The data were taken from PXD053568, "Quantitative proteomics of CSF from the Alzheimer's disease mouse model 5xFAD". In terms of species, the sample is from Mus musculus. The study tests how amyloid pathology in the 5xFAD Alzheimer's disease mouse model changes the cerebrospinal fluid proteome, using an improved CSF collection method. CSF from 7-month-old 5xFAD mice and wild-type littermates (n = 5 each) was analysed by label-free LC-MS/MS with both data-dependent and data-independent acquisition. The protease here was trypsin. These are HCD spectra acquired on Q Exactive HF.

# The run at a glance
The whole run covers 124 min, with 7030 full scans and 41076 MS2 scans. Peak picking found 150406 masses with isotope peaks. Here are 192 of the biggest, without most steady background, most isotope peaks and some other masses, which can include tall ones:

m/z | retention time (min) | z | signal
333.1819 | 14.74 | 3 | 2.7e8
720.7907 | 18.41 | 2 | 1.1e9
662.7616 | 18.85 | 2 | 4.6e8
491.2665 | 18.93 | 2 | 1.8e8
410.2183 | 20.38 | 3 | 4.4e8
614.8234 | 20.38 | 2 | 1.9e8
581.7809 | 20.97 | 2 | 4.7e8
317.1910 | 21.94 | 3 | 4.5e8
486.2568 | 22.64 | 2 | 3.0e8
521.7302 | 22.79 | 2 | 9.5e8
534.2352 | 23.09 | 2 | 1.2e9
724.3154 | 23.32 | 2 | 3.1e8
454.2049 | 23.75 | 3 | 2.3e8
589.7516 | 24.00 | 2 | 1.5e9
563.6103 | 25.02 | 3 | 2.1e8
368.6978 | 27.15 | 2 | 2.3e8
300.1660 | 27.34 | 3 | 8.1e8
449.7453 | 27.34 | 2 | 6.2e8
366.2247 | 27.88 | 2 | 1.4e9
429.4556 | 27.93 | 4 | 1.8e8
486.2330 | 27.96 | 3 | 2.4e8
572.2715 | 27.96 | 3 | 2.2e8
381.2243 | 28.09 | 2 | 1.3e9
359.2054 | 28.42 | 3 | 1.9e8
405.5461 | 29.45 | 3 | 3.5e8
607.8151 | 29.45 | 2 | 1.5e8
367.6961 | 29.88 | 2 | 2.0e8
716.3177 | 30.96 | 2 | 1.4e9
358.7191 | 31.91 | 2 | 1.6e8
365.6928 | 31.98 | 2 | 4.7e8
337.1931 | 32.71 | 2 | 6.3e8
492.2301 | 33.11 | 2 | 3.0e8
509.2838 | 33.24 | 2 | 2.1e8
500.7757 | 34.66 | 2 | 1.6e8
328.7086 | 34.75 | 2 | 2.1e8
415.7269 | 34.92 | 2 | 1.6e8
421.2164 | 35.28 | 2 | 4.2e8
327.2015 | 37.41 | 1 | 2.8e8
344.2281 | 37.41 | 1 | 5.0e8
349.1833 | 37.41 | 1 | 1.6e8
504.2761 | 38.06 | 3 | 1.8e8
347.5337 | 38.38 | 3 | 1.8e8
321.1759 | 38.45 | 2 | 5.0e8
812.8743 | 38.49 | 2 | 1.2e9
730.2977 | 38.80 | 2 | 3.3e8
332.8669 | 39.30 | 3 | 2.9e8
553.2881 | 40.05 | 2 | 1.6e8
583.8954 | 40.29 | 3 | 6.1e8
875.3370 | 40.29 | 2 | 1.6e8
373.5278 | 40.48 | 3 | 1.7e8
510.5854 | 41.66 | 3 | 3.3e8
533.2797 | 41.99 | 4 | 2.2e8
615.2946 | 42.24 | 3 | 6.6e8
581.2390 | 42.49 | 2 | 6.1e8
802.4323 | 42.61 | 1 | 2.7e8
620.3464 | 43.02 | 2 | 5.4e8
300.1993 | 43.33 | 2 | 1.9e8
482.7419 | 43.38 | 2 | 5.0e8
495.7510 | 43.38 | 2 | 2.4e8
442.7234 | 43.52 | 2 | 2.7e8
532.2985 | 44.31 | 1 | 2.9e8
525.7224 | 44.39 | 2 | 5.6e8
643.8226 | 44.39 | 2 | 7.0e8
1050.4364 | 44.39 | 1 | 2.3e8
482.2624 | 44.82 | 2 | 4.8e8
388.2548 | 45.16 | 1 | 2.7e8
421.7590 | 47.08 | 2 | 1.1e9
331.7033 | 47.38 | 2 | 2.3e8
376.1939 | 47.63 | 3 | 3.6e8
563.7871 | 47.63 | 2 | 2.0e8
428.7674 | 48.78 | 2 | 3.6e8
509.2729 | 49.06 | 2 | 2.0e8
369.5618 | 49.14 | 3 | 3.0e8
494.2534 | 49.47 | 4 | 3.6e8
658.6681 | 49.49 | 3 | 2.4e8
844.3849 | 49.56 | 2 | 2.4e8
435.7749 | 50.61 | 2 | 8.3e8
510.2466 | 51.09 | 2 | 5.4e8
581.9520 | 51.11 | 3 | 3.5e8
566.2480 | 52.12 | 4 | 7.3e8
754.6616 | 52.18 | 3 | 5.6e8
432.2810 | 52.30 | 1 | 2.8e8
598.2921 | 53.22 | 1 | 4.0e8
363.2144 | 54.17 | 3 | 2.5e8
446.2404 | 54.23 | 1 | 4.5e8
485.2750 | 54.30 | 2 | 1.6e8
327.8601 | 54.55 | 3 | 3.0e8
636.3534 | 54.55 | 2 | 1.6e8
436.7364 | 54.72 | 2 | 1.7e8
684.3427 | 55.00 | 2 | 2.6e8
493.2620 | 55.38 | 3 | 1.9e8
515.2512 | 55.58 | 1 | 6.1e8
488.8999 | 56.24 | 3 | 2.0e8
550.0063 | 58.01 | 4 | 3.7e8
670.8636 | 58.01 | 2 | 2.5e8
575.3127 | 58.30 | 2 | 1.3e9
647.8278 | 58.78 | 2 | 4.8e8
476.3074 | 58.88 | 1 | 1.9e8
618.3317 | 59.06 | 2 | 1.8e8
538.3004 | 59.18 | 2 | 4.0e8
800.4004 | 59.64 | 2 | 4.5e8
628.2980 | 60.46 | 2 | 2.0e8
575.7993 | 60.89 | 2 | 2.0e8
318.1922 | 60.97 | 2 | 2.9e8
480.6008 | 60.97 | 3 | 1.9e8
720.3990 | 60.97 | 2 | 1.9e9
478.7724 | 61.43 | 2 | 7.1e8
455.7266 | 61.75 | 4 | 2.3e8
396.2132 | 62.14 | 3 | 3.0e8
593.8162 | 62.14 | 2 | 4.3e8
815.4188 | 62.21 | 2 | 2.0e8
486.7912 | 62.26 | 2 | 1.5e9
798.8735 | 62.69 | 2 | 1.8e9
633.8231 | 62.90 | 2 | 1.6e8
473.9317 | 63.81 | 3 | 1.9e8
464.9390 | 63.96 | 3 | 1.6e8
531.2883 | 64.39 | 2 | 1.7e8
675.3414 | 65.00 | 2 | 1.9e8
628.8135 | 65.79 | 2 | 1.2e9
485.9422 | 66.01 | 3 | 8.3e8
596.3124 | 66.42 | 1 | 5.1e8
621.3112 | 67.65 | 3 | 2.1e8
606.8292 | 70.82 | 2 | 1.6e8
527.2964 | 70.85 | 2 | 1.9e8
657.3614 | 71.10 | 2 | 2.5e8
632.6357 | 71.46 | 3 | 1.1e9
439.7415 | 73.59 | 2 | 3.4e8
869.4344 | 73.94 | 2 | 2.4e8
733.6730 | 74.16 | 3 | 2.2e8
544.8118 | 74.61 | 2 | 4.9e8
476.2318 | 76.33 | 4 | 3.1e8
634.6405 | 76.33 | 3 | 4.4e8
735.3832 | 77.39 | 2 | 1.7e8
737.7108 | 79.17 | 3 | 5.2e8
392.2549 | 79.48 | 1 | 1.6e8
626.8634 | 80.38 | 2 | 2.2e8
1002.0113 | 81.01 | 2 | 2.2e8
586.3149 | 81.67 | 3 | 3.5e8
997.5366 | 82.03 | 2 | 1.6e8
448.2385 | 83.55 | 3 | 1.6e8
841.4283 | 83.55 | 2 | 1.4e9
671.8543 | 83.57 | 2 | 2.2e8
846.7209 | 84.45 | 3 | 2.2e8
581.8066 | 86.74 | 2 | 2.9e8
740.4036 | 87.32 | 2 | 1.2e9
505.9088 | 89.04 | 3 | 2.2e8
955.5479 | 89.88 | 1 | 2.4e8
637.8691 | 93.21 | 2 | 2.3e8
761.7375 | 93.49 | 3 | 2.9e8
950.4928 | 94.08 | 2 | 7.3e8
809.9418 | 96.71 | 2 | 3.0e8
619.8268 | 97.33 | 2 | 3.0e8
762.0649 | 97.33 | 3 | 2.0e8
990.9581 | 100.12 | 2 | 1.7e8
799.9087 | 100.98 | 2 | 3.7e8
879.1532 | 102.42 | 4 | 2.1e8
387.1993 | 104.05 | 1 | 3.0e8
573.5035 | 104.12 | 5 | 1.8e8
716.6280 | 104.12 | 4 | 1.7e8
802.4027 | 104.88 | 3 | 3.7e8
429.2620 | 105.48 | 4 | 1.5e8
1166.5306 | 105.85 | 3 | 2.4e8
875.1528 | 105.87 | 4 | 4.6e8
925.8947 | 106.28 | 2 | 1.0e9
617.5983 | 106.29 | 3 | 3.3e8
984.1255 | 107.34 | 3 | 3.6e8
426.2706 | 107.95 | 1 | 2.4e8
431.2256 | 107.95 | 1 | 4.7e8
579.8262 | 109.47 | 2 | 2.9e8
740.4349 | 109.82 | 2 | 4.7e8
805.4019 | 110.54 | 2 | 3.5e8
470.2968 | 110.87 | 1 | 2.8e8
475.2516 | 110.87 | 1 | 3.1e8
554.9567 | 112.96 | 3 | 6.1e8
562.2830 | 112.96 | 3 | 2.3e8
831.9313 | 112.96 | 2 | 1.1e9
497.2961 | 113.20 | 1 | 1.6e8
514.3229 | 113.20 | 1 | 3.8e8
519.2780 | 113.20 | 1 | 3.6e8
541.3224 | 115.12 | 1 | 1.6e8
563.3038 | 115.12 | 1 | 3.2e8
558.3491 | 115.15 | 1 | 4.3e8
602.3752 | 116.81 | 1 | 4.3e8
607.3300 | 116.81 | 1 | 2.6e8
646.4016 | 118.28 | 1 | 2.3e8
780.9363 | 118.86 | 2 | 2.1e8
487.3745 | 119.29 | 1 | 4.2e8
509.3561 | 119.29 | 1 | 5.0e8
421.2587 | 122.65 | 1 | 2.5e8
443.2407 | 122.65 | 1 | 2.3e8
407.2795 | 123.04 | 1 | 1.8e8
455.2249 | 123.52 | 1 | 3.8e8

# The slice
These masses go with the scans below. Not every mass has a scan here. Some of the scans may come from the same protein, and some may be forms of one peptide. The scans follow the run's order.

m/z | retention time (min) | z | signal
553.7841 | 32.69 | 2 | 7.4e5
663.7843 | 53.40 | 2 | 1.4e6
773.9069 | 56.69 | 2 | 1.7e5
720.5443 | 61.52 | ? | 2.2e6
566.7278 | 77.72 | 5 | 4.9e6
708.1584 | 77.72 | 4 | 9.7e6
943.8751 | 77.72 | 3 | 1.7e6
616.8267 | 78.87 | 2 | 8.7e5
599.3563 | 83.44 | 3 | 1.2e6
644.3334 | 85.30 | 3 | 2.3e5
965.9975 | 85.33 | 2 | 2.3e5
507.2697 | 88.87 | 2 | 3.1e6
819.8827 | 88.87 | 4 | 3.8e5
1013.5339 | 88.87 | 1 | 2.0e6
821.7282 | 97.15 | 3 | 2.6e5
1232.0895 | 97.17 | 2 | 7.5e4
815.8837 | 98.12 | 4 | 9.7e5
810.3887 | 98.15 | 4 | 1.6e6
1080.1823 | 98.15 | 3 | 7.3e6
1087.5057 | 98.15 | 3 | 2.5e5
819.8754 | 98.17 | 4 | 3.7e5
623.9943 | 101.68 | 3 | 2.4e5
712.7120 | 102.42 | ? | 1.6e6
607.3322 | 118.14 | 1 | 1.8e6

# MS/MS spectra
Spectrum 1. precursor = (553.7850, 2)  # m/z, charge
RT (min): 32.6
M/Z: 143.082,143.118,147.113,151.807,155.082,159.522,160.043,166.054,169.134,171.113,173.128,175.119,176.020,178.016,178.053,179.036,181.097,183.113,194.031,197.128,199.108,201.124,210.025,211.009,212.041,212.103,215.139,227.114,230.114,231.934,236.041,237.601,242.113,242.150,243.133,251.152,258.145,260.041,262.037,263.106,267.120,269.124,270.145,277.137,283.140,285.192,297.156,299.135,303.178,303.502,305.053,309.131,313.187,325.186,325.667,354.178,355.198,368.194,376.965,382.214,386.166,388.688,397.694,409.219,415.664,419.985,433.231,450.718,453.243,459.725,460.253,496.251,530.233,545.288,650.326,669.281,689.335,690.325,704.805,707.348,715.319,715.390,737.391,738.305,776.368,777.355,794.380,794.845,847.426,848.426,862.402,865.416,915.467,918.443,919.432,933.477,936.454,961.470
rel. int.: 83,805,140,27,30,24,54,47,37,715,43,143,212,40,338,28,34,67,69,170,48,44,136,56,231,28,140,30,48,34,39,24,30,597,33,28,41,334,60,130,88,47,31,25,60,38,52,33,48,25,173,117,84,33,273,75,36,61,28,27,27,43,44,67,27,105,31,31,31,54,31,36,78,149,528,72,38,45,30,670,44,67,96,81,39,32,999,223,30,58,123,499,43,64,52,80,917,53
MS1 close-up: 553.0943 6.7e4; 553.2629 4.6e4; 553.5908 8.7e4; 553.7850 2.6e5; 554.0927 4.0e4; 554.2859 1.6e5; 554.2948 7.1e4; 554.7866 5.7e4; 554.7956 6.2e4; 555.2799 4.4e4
Assignments: y8 (794.380) | y10 (936.454) | a2 (143.118) | b2 (171.113) | y7 (707.348) | b3 (242.150) | y6 (650.326) | y9 (865.416) | y6 2+ (325.667) | y1 (175.119) | b4 (313.187) | int. AA (143.082) | y7 2+ (354.178) | y3 (409.219) | y10-H2O (918.443) | y10-H2O 2+ (459.725) | y10-NH3 (919.432) | int. AAS (230.114) | y7-NH3 (690.325) | y8 2+ (397.694) | y8-H2O 2+ (388.688) | y8-H2O (776.368) | y7-H2O (689.335) | a4 (285.192) | y4 (496.251) | int. SGPG (299.135) | y8-NH3 (777.355) | int. GP (155.082) | int. SGP (242.113) | int. GPG (212.103)
Hits:
  AVAASGPGSSFR 99%
Protein: Pregnancy zone protein (Pzp, Q61838)

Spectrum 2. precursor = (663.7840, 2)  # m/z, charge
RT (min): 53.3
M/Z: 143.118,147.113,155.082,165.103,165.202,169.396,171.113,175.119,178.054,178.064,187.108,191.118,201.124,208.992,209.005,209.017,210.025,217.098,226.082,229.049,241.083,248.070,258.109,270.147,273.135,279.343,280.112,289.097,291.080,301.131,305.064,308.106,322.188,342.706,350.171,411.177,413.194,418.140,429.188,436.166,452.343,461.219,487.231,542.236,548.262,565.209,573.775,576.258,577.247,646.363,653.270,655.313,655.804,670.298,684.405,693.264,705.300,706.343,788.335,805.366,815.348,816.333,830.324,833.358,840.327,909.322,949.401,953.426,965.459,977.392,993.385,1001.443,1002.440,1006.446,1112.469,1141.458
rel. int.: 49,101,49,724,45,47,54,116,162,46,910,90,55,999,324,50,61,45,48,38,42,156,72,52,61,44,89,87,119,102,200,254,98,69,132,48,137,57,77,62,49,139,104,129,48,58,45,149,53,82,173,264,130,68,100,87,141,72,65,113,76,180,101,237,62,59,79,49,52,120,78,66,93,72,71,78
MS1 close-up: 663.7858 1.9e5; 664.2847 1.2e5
Assignments: y2 (187.108) | b2 (308.106) | int. FQHY (576.258) | int. FQH (413.194) | y3 (350.171) | int. EFQH (542.236) | b7 (977.392) | y4 (487.231) | y8-NH3 (1002.440) | a2 (280.112) | a7 (949.401) | int. QHY (429.188) | y8-H2O (1001.443) | b6 (840.327) | b3 (436.166) | b4 (565.209) | int. C[Carbamidomethyl]QE (418.140)
Hits:
  FC[Carbamidomethyl]QEFQHYPA 99%
Protein: Pregnancy zone protein (Pzp, Q61838)

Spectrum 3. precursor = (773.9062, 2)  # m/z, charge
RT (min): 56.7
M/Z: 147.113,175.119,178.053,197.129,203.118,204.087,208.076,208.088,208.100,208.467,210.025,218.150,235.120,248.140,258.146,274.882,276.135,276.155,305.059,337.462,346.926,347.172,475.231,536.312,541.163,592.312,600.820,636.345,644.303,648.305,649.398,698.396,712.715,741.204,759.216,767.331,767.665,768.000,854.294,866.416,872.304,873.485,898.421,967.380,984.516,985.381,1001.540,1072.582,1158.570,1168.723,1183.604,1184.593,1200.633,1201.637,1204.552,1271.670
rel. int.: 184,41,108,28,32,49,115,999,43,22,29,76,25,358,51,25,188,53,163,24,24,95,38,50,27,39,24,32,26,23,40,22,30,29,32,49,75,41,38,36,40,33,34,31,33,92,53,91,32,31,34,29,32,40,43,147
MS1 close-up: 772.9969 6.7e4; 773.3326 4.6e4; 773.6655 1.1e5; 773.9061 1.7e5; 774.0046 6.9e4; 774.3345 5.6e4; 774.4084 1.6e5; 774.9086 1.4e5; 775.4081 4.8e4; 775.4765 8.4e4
Assignments: a2 (248.140) | b2 (276.135) | y1 (147.113) | b11 (1271.670) | b3 (347.172) | y9 (1072.582) | y2 (276.155) | y8 (1001.540) | y2-H2O (258.146) | y4 (536.312) | y10 iso1 (1201.637) | y5 (649.398) | y10-NH3 2+ (592.312) | b4 (475.231) | b8 (898.421) | y10-NH3 (1183.604) | y7 (873.485) | y8-NH3 (984.516) | y10 (1200.633) | b10 (1158.570) | y11 2+ (636.345) | y10 2+ (600.820)
Hits:
  [Carbamidomethyl]-AFAQAQSHIFIEK 70%
Protein: Pregnancy zone protein (Pzp, Q61838), if the peptide is right

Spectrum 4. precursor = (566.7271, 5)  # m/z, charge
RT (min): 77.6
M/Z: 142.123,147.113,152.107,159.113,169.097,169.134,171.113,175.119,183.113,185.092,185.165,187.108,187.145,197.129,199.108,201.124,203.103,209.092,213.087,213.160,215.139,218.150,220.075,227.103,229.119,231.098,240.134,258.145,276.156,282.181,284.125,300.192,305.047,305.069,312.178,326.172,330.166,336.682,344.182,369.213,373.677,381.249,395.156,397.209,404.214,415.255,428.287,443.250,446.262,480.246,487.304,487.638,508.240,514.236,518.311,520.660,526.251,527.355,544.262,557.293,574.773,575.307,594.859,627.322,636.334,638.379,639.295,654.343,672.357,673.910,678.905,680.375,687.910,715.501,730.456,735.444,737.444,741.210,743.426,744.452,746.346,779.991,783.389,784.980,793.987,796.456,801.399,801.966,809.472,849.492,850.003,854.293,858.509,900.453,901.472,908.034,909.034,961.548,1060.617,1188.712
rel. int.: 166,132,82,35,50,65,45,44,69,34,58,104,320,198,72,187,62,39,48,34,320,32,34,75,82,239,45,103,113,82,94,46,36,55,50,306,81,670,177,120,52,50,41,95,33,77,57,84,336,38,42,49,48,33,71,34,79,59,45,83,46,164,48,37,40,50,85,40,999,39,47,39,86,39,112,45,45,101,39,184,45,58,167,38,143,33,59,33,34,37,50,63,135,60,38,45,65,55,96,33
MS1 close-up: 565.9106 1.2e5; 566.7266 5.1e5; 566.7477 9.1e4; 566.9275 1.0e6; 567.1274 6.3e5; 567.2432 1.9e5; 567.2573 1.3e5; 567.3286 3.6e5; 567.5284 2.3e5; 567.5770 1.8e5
Assignments: y6 (672.357) | y6 2+ (336.682) | y4 (446.262) | a2 (187.145) | b2 (215.139) | b3-H2O (326.172) | int. TE (231.098) | b2-H2O (197.129) | int. TV (201.124) | b3 (344.182) | y7-H2O (783.389) | y5 (575.307) | y1 (147.113) | y2 (276.156) | int. SV (187.108) | y2-H2O (258.145) | int. EVPA (397.209) | int. PEG (284.125) | b4 (443.250) | y5-H2O (557.293) | int. PAL (282.181) | int. EV (229.119) | int. TEV (330.166) | int. PEGIE (526.251) | a4 (415.255) | int. EP (227.103) | int. EP-CO (199.108) | int. PALVH (518.311) | int. TV-H2O (183.113) | b17 2+ (909.034) | int. TE-CO (203.103) | y7 (801.399) | int. LV-CO (185.165) | int. TVVK (428.287) | int. PA (169.097) | int. VPAL (381.249) | int. TE-H2O (213.087) | int. TVV (300.192) | int. GI (171.113) | y6-H2O (654.343) | int. EP-H2O (209.092) | b14-NH3 2+ (743.426) | int. SV-CO (159.113) | int. LV (213.160) | y22 3+ (796.456)
Hits:
  LTEVPALVHKDTVVKSVIVEPEGIEK 90%
Protein: Pregnancy zone protein (Pzp, Q61838)

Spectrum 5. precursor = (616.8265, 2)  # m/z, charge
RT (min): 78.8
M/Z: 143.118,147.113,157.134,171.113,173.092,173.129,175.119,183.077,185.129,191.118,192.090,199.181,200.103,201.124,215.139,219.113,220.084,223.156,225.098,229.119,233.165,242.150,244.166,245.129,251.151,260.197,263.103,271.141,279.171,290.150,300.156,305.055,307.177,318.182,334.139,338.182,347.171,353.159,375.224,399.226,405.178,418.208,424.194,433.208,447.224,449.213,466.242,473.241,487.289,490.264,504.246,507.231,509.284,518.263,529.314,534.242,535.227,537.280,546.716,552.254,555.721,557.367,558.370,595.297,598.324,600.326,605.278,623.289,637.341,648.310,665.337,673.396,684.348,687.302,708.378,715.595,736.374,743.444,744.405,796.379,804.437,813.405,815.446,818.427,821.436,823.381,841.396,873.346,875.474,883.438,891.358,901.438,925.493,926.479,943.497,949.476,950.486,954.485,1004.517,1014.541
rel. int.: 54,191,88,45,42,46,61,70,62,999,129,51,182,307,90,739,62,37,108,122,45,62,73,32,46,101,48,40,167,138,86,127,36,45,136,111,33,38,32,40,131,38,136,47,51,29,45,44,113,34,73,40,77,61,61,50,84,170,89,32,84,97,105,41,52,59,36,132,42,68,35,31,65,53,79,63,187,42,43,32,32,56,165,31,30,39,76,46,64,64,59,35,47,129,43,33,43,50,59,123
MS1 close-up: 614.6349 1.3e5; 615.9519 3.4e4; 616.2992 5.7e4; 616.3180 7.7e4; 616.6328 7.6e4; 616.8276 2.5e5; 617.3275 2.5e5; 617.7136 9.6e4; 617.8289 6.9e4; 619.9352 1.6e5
Assignments: a2 (191.118) | b2 (219.113) | y2 (279.171) | y7 (815.446) | b3 (290.150) | int. AQSH (424.194) | y8-NH3 (926.479) | y9 (1014.541) | int. SHI (338.182) | b8 (841.396) | y4 (529.314) | a8 (813.405) | b9 (954.485) | y8-H2O (925.493) | int. QSHI (466.242) | y6 (744.405) | y8 (943.497) | int. AQA (271.141) | b8-H2O (823.381) | int. QSH (353.159) | b4 (418.208) | int. FAQ (347.171)
Hits:
  AFAQAQSHIFI 99%
Protein: Pregnancy zone protein (Pzp, Q61838)

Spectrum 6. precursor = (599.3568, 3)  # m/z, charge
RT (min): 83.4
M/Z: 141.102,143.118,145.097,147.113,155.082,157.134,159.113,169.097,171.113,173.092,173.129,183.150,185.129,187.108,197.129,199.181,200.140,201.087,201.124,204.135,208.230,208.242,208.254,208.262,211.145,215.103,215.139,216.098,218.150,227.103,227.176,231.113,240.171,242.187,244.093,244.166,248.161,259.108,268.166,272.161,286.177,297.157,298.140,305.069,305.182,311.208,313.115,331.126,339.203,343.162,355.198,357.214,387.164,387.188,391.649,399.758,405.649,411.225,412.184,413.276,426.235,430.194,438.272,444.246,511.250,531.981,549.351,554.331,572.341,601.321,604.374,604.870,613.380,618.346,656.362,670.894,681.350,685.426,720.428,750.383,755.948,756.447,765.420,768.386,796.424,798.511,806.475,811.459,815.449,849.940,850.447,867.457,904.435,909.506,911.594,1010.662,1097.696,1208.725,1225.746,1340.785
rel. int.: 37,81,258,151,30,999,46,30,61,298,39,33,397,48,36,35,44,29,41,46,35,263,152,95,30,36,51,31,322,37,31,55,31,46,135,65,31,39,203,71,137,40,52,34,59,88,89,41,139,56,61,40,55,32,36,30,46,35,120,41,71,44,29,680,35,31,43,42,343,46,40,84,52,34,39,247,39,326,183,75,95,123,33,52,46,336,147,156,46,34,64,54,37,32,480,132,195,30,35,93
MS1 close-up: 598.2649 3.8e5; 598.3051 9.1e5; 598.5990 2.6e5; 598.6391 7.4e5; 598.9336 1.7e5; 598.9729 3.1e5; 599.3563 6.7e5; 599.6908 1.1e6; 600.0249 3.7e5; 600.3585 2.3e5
Assignments: a2 (157.134) | y4 (444.246) | y8 (911.594) | b2 (185.129) | y5 (572.341) | y7 (798.511) | y6 (685.426) | y2 (218.150) | int. TA (173.092) | int. TA-CO (145.097) | y12 2+ (670.894) | b3-H2O (268.166) | y10 (1097.696) | y13 2+ (720.428) | y1 (147.113) | y15 2+ (806.475) | b4-H2O (339.203) | b3 (286.177) | int. DQ (244.093) | y9 (1010.662) | y14 2+ iso1 (756.447) | y14 2+ (755.948) | y12 (1340.785) | int. DQS-H2O (313.115) | y11-NH3 2+ (604.870) | int. AV-CO (143.118) | y4-H2O (426.235) | int. TAV (272.161) | int. AV (171.113) | int. KPE (355.198) | int. VDQ (343.162) | b9-H2O (867.457) | int. PEA (298.140) | y11 2+ (613.380) | b8-H2O (768.386) | int. LT (215.139) | int. SV (187.108) | int. SV-CO (159.113) | int. LK (242.187) | y2-H2O (200.140) | int. VDQS (430.194) | y10 2+ (549.351) | y5-H2O (554.331) | int. SVLL (413.276) | y2-NH3 (201.124) | int. DQS (331.126) | y11-H2O 2+ (604.374) | b4 (357.214) | int. PE (227.103) | int. LT-H2O (197.129) | int. VD (215.103) | y11 (1225.746) | int. LL-CO (199.181) | int. TAVD (387.188) | int. QS (216.098) | int. LL (227.176) | int. SV-H2O (169.097) | int. TA-H2O (155.082) | y11-NH3 (1208.725) | y7 2+ (399.758) | b5-H2O (438.272) | int. EA (201.087)
Hits:
  ALTAVDQSVLLLKPEAK 99%
Protein: Pregnancy zone protein (Pzp, Q61838)

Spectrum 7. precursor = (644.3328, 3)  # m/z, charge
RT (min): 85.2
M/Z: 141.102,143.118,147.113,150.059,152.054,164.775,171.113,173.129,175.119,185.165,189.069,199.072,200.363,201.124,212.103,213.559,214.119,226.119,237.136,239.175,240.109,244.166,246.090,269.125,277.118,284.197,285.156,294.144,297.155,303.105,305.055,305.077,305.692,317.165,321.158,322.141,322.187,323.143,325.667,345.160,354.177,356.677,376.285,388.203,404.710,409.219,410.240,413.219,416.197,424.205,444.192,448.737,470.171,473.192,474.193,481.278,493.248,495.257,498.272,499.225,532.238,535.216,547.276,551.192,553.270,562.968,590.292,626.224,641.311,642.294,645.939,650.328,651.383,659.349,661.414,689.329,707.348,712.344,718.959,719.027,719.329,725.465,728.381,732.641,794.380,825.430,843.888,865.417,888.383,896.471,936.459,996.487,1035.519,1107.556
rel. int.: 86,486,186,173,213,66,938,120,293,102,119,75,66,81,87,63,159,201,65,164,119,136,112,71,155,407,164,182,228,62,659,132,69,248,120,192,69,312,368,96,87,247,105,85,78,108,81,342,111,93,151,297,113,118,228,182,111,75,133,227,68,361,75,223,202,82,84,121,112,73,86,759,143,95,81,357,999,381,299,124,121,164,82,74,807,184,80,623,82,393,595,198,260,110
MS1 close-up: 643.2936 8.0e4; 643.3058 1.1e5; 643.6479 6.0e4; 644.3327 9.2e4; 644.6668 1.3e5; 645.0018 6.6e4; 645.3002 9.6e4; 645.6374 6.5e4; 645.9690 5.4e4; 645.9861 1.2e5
Compared with scan 1, the neutral mass is about 824.42 Da heavier. The peaks in common include that scan's y3, y6, y6 2+, y7, y7 2+, y8, y9 and y10.
Assignments: y7 (707.348) | y8 (794.380) | y6 (650.328) | y9 (865.417) | y10 (936.459) | int. LAV (284.197) | b10 (896.471) | b8 (712.344) | y6 2+ (325.667) | y1 (175.119) | y11 (1035.519) | a4 (317.165) | int. APQ (297.155) | y5 (553.270) | int. SSF (322.141) | b9 (825.430) | int. PQALA (481.278) | int. GGVA (285.156) | int. GGV (214.119) | b2 (189.069) | b3 (246.090) | b7 (641.311) | b5 (416.197) | y3 (409.219) | b4 (345.160) | y9-H2O 2+ (424.205) | y7 2+ (354.177) | int. GPG (212.103) | a5 (388.203) | int. PQAL (410.240) | y2 (322.187)
Hits:
  MGGVAPQALAVAASGPGSSFR 99%
Protein: Pregnancy zone protein (Pzp, Q61838)

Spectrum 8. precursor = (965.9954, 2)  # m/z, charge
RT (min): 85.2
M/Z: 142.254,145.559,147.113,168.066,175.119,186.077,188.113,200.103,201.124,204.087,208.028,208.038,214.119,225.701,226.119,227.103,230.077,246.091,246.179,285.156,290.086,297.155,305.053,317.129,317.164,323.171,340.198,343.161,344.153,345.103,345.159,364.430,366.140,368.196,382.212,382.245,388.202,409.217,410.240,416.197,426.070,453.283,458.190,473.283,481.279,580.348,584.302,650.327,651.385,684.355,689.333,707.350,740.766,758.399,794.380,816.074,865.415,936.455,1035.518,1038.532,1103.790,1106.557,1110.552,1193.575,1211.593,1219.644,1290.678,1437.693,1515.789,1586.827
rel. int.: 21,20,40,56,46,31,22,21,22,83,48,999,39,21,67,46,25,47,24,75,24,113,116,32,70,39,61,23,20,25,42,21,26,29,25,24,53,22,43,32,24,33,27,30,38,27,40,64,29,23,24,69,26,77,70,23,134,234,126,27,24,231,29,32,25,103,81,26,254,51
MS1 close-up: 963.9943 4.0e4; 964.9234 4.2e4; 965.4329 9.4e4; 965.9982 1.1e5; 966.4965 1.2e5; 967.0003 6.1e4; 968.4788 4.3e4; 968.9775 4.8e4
The same neutral mass as scan 7, at another charge and at about the same time. Recurring here: that scan's y1, y3, y6, y7, y8, y9, y10 and y11.
Assignments: y16 (1515.789) | y10 (936.455) | y12 (1106.557) | y9 (865.415) | y11 (1035.518) | int. APQ (297.155) | y13 (1219.644) | y14 (1290.678) | y16 2+ (758.399) | int. GGVA (285.156) | y8 (794.380) | a4 (317.164) | y7 (707.350) | y6 (650.327) | a5 (388.202) | y17 (1586.827) | b3 (246.091) | y1 (175.119) | int. PQAL (410.240) | b4 (345.159) | int. GGV (214.119) | int. PQALA (481.279) | b5 (416.197) | int. APQA (368.196) | int. PQALAV (580.348) | y7-H2O (689.333) | y3 (409.217)
Hits:
  MGGVAPQALAVAASGPGSSFR 99%
Protein: Pregnancy zone protein (Pzp, Q61838)

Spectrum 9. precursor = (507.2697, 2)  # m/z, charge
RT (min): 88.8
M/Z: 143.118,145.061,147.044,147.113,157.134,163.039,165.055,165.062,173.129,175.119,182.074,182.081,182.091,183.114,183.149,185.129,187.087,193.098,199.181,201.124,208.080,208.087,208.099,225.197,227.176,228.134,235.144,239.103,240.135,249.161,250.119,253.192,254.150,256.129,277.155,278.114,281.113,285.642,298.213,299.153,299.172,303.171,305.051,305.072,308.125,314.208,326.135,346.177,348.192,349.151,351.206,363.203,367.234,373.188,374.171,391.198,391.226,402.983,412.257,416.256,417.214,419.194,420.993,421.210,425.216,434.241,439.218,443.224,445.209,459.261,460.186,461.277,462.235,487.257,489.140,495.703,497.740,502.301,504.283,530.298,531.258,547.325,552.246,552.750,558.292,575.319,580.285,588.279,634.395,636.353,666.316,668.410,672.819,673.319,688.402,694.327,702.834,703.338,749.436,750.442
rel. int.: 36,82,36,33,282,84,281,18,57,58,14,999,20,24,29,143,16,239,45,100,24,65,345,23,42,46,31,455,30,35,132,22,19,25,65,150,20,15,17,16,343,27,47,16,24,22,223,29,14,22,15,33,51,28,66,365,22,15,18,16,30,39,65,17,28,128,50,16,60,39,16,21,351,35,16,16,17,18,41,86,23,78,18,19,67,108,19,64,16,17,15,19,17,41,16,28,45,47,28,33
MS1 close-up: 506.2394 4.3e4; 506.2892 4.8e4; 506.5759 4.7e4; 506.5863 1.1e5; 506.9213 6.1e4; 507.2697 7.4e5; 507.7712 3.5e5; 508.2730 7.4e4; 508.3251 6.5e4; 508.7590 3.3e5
Assignments: y1 (182.081) | y2 (239.103) | int. INY (391.198) | b4 (462.235) | b3 (299.172) | a2 (157.134) | y3 (326.135) | int. NY (278.114) | b2 (185.129) | int. NY-CO (250.119) | a4 (434.241) | b5 (575.319) | int. IS (201.124) | int. SG (145.061) | a5 (547.325) | b5-NH3 (558.292) | int. YL (277.155) | b4-NH3 (445.209) | int. IS-CO (173.129) | y4 (439.218) | int. IN (228.134) | int. LI-CO (199.181) | int. LI (227.176) | int. INYL (504.283) | int. YL-CO (249.161) | y3-H2O (308.125) | int. IS-H2O (183.114) | int. LIS (314.208) | y4-H2O (421.210) | b6 (688.402)
Hits:
  AINYLISGY 99%
Protein: Pregnancy zone protein (Pzp, Q61838)

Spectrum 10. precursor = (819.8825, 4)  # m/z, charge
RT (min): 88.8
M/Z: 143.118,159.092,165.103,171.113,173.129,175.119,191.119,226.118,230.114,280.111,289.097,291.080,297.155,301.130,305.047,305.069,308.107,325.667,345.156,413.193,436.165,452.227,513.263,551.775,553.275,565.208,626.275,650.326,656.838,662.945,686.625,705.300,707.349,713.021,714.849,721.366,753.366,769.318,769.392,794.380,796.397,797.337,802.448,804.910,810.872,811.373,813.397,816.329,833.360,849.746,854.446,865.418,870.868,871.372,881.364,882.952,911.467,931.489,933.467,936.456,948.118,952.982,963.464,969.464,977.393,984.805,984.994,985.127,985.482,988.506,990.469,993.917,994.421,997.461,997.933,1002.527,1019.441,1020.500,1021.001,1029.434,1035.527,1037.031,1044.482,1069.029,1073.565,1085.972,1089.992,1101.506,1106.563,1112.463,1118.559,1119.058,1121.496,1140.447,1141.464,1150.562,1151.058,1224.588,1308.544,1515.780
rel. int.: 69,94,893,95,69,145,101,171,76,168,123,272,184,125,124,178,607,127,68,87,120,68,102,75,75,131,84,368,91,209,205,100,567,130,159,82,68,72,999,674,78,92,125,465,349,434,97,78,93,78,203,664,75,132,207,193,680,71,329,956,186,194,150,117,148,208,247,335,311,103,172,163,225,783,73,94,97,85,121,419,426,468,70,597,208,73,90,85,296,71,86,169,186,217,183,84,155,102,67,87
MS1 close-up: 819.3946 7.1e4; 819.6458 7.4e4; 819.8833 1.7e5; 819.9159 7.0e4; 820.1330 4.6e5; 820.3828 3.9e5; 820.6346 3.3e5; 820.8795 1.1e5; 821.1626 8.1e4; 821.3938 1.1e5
Assignments: none made
Hits: unknown

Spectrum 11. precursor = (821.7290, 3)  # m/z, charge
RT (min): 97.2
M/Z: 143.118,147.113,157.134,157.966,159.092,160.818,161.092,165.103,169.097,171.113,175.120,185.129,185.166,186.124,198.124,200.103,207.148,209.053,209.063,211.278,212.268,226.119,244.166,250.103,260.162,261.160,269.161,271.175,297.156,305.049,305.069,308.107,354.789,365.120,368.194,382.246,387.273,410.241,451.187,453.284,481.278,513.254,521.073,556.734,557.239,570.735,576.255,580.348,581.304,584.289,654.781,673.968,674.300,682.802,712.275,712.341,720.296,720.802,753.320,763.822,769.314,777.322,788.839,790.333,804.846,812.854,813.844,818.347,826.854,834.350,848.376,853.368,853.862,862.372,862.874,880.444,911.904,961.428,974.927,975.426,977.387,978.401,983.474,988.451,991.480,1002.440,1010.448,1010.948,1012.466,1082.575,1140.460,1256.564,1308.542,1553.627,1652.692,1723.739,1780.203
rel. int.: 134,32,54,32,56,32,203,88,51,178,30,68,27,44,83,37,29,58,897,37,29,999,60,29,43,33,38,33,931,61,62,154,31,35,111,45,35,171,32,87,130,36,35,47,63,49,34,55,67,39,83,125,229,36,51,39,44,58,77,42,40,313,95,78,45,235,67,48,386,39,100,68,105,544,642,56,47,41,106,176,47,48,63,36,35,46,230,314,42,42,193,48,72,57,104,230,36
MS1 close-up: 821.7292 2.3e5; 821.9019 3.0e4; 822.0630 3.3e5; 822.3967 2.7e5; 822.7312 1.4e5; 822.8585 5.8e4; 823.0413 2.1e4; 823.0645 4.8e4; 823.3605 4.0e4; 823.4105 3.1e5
Assignments: int. APQ (297.156) | b15 2+ iso1 (862.874) | b15 2+ (862.372) | b14 2+ (826.854) | b18 2+ iso1 (1010.948) | b13 2+ (777.322) | b18 2+ (1010.448) | b15 (1723.739) | y2 (161.092) | b8 (1140.460) | b17 2+ iso1 (975.426) | int. PQAL (410.241) | b2 (308.107) | int. PQALA (481.278) | int. APQA (368.194) | b17 2+ (974.927) | b15-NH3 2+ (853.862) | b14 (1652.692) | b10 2+ (654.781) | b10 (1308.542) | b15-H2O 2+ (853.368) | b11 2+ iso1 (720.802) | b13 (1553.627) | int. PQALAV (580.348) | b5 (712.275) | b8 2+ (570.735) | b14-NH3 2+ (818.347) | b7 (977.387) | b11 2+ (720.296) | y3 (260.162) | int. FQHY (576.255)
Hits:
  FC[Carbamidomethyl]QEFQHYPAMGGVAPQALAVAA 99%
Protein: Pregnancy zone protein (Pzp, Q61838)

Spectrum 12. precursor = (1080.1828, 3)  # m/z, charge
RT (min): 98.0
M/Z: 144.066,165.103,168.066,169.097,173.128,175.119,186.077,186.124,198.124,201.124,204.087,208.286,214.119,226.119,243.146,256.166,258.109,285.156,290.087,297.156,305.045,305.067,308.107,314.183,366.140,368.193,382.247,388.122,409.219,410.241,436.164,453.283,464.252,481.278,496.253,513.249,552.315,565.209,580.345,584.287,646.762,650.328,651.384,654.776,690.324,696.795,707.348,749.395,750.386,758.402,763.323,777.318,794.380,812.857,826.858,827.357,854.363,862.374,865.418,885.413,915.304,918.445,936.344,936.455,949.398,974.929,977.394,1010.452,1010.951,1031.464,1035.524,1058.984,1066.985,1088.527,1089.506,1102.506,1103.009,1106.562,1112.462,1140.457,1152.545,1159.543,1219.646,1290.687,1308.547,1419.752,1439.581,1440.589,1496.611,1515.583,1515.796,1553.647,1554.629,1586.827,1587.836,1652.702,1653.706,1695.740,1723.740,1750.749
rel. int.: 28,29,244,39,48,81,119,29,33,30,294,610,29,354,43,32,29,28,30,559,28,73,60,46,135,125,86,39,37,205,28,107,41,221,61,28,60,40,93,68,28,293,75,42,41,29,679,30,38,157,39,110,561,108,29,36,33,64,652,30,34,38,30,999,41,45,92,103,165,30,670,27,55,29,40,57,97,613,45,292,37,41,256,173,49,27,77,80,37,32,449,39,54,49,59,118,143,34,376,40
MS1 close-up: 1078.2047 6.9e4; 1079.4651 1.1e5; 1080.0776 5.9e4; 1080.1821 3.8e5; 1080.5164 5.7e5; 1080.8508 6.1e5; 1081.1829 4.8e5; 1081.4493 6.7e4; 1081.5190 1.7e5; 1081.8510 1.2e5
Compared with scan 11, the neutral mass is about 775.36 Da heavier. Recurring here: that scan's b10 2+, b13 2+, b14, b14 2+, b15, b15 2+, b17 2+ and b18 2+. Shifted by that mass: scan 11's y2 to 936.455 (y10 here), y3 to 1035.524 (y11 here).
Assignments: y10 (936.455) | y7 (707.348) | y11 (1035.524) | y9 (865.418) | y12 (1106.562) | y8 (794.380) | int. APQ (297.156) | y16 (1515.796) | b15 (1723.740) | int. PQ (226.119) | y6 (650.328) | b8 (1140.457) | y13 (1219.646) | int. PQALA (481.278) | int. PQAL (410.241) | y14 (1290.687) | b18 2+ iso1 (1010.951) | y16 2+ (758.402) | b14 iso1 (1653.706) | int. APQA (368.193) | b14 (1652.702) | b13 2+ (777.318) | b18 2+ (1010.452) | b20 2+ iso1 (1103.009) | int. PQALAV (580.345) | b7 (977.394) | y1 (175.119) | b11 iso1 (1440.589) | b11 (1439.581) | b15 2+ (862.374) | y4 (496.253) | b2 (308.107) | y17 iso1 (1587.836) | b20 2+ (1102.506) | b19 2+ (1066.985) | y17 (1586.827) | b10 (1308.547) | a8 (1112.462) | b17 2+ (974.929) | b10 2+ (654.776) | y7-NH3 (690.324) | a7 (949.398) | b4 (565.209) | int. PA (169.097) | y10-H2O (918.445) | y3 (409.219) | b12 (1496.611) | b14 2+ iso1 (827.357) | a15 (1695.740) | int. PQ-CO (198.124) | int. ALA (256.166) | y16-H2O 2+ (749.395) | b14 2+ (826.858) | int. GGV (214.119) | int. QE (258.109) | int. PAMGGV (513.249) | b3 (436.164) | int. GGVA (285.156)
Hits:
  FC[Carbamidomethyl]QEFQHYPAMGGVAPQALAVAASGPGSSFR 99%
Protein: Pregnancy zone protein (Pzp, Q61838)

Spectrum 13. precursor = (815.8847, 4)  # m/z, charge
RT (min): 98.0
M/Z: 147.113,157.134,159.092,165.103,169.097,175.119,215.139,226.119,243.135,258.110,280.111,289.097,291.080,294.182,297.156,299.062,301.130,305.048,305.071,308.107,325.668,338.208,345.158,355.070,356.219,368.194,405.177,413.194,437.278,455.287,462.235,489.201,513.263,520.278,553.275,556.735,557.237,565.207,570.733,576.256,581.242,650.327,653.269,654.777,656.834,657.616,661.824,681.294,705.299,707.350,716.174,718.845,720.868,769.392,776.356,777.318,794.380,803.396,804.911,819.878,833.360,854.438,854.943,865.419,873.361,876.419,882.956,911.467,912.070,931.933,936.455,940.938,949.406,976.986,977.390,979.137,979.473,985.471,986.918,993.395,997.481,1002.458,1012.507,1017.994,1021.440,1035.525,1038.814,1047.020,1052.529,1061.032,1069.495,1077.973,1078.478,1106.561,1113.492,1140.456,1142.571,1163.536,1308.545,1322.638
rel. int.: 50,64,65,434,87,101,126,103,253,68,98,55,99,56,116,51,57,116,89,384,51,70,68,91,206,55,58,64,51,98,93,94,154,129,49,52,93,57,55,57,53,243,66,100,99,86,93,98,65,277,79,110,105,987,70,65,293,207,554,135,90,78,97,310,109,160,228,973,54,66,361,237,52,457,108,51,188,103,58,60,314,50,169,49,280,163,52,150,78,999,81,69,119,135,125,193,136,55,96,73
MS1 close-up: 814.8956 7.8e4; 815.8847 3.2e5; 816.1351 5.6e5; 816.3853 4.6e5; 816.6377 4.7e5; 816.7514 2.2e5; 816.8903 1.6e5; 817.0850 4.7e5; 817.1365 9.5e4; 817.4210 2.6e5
Assignments: none made
Hits: no peptide assigned

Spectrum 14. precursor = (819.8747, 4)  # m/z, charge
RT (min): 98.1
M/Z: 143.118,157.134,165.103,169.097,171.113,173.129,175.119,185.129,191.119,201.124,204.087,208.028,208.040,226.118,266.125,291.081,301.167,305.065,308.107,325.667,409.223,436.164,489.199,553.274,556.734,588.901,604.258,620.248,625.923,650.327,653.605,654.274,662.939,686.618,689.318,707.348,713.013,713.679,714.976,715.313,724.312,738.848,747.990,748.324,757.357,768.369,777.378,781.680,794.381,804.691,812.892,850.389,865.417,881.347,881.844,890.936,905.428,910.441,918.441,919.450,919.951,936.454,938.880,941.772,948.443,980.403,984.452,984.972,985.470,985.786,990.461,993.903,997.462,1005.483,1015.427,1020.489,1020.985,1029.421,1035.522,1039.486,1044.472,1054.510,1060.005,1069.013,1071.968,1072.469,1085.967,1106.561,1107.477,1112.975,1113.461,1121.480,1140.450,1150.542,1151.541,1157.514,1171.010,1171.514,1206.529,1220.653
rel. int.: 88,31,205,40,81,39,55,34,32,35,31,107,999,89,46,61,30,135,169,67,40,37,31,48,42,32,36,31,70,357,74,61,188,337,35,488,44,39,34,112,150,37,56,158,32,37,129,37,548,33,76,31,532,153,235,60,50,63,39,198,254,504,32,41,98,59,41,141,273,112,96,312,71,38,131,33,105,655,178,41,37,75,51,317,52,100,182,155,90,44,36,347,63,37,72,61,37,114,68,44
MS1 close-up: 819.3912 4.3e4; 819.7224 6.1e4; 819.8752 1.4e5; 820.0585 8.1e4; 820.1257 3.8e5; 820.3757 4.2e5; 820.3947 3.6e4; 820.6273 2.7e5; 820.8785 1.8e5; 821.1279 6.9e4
Assignments: none made
Hits: no peptide assigned

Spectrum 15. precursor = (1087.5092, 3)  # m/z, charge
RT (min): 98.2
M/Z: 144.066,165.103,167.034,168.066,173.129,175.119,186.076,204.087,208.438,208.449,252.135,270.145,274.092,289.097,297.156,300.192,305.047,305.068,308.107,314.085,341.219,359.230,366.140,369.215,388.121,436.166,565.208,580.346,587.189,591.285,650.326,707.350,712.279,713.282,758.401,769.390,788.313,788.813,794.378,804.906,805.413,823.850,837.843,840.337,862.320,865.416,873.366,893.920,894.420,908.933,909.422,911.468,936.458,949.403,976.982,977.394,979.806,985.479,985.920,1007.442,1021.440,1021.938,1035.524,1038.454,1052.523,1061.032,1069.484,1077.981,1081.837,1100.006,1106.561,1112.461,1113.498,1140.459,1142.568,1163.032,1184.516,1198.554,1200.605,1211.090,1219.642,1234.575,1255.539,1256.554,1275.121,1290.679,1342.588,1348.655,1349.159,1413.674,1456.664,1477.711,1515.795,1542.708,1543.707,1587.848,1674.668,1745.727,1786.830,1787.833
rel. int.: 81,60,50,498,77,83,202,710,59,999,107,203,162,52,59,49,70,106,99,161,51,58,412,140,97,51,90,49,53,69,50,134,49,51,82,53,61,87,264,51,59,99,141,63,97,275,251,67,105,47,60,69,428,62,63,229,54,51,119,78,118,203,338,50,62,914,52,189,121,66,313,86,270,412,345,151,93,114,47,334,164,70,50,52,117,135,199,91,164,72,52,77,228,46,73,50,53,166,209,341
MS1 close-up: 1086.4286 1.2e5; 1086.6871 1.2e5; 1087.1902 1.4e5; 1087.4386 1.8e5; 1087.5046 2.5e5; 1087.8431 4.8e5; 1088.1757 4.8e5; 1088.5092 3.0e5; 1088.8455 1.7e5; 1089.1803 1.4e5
Assignments: none made
Hits: no confident match

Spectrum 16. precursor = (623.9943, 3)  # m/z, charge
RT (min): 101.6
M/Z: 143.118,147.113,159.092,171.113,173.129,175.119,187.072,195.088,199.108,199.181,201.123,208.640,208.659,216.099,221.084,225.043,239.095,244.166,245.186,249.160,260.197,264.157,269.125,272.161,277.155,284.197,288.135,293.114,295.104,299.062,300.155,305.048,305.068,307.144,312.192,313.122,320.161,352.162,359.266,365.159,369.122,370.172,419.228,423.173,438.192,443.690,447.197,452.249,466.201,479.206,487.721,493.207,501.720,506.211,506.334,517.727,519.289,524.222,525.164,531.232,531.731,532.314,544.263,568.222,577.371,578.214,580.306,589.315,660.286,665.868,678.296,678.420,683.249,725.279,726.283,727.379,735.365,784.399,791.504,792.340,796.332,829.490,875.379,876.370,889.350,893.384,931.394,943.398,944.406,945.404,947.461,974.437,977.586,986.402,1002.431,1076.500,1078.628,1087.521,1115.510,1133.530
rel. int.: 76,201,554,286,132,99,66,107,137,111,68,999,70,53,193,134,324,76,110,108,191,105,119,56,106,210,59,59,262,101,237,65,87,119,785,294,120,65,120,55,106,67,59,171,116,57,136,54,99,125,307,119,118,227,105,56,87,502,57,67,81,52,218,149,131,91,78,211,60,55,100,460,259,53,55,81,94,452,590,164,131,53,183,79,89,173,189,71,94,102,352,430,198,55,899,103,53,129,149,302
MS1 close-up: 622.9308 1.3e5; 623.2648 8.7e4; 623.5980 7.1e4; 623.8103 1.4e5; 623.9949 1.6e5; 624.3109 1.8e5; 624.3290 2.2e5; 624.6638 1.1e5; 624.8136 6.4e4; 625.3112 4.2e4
Assignments: y7 (791.504) | immonium W (159.092) | b6 (524.222) | y6 (678.420) | b6-H2O (506.211) | y1 (147.113) | y8 (977.586) | y2 (260.197) | b10-H2O (875.379) | b10 (893.384) | b5 (423.173) | b9 (792.340) | b10 2+ (447.197) | y5 (577.371) | y3 (359.266) | int. TAF (320.161) | int. PGN (269.125) | b10-H2O 2+ (438.192) | b2 (195.088) | y4 (506.334) | b8 (678.296) | b11-H2O 2+ iso1 (531.731) | b11-H2O 2+ (531.232) | int. GNTP (370.172) | b8-H2O (660.286) | int. TAFV (419.228) | y9 (1078.628)
Hits:
  HGGGNTPGNTWLTAFVLK 99%
Protein: Pregnancy zone protein (Pzp, Q61838)

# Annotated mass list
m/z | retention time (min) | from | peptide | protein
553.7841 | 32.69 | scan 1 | AVAASGPGSSFR | Pzp
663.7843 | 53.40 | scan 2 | FC[Carbamidomethyl]QEFQHYPA | Pzp
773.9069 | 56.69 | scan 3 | [Carbamidomethyl]-AFAQAQSHIFIEK (uncertain) | Pzp, if the peptide is right
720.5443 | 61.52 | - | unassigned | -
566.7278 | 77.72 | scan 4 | LTEVPALVHKDTVVKSVIVEPEGIEK | Pzp
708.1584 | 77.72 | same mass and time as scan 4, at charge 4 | LTEVPALVHKDTVVKSVIVEPEGIEK | Pzp
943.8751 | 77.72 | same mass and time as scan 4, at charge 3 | LTEVPALVHKDTVVKSVIVEPEGIEK | Pzp
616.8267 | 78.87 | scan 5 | AFAQAQSHIFI | Pzp
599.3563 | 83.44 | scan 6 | ALTAVDQSVLLLKPEAK | Pzp
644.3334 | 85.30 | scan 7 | MGGVAPQALAVAASGPGSSFR | Pzp
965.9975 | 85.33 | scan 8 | MGGVAPQALAVAASGPGSSFR | Pzp
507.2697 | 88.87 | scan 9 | AINYLISGY | Pzp
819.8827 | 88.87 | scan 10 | unassigned | -
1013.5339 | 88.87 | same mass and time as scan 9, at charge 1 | AINYLISGY | Pzp
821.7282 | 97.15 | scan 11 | FC[Carbamidomethyl]QEFQHYPAMGGVAPQALAVAA | Pzp
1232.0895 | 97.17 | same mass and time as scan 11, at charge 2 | FC[Carbamidomethyl]QEFQHYPAMGGVAPQALAVAA | Pzp
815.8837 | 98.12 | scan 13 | unassigned | -
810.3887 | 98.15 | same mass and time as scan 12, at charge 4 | FC[Carbamidomethyl]QEFQHYPAMGGVAPQALAVAASGPGSSFR | Pzp
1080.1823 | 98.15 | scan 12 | FC[Carbamidomethyl]QEFQHYPAMGGVAPQALAVAASGPGSSFR | Pzp
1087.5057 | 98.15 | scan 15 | unassigned | -
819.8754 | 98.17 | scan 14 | unassigned | -
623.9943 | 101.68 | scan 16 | HGGGNTPGNTWLTAFVLK | Pzp
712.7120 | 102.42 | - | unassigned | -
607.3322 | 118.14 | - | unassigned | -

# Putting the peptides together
- Scans 1, 2, 4, 5, 6, 7, 8, 9, 11, 12 and 16: 10 peptides of Pregnancy zone protein (Pzp, Q61838). These scans cover residues 595-611, 688-718, 899-924, 1016-1024 and 1043-1071 of its 1495 residues. Scan 3 may belong here too.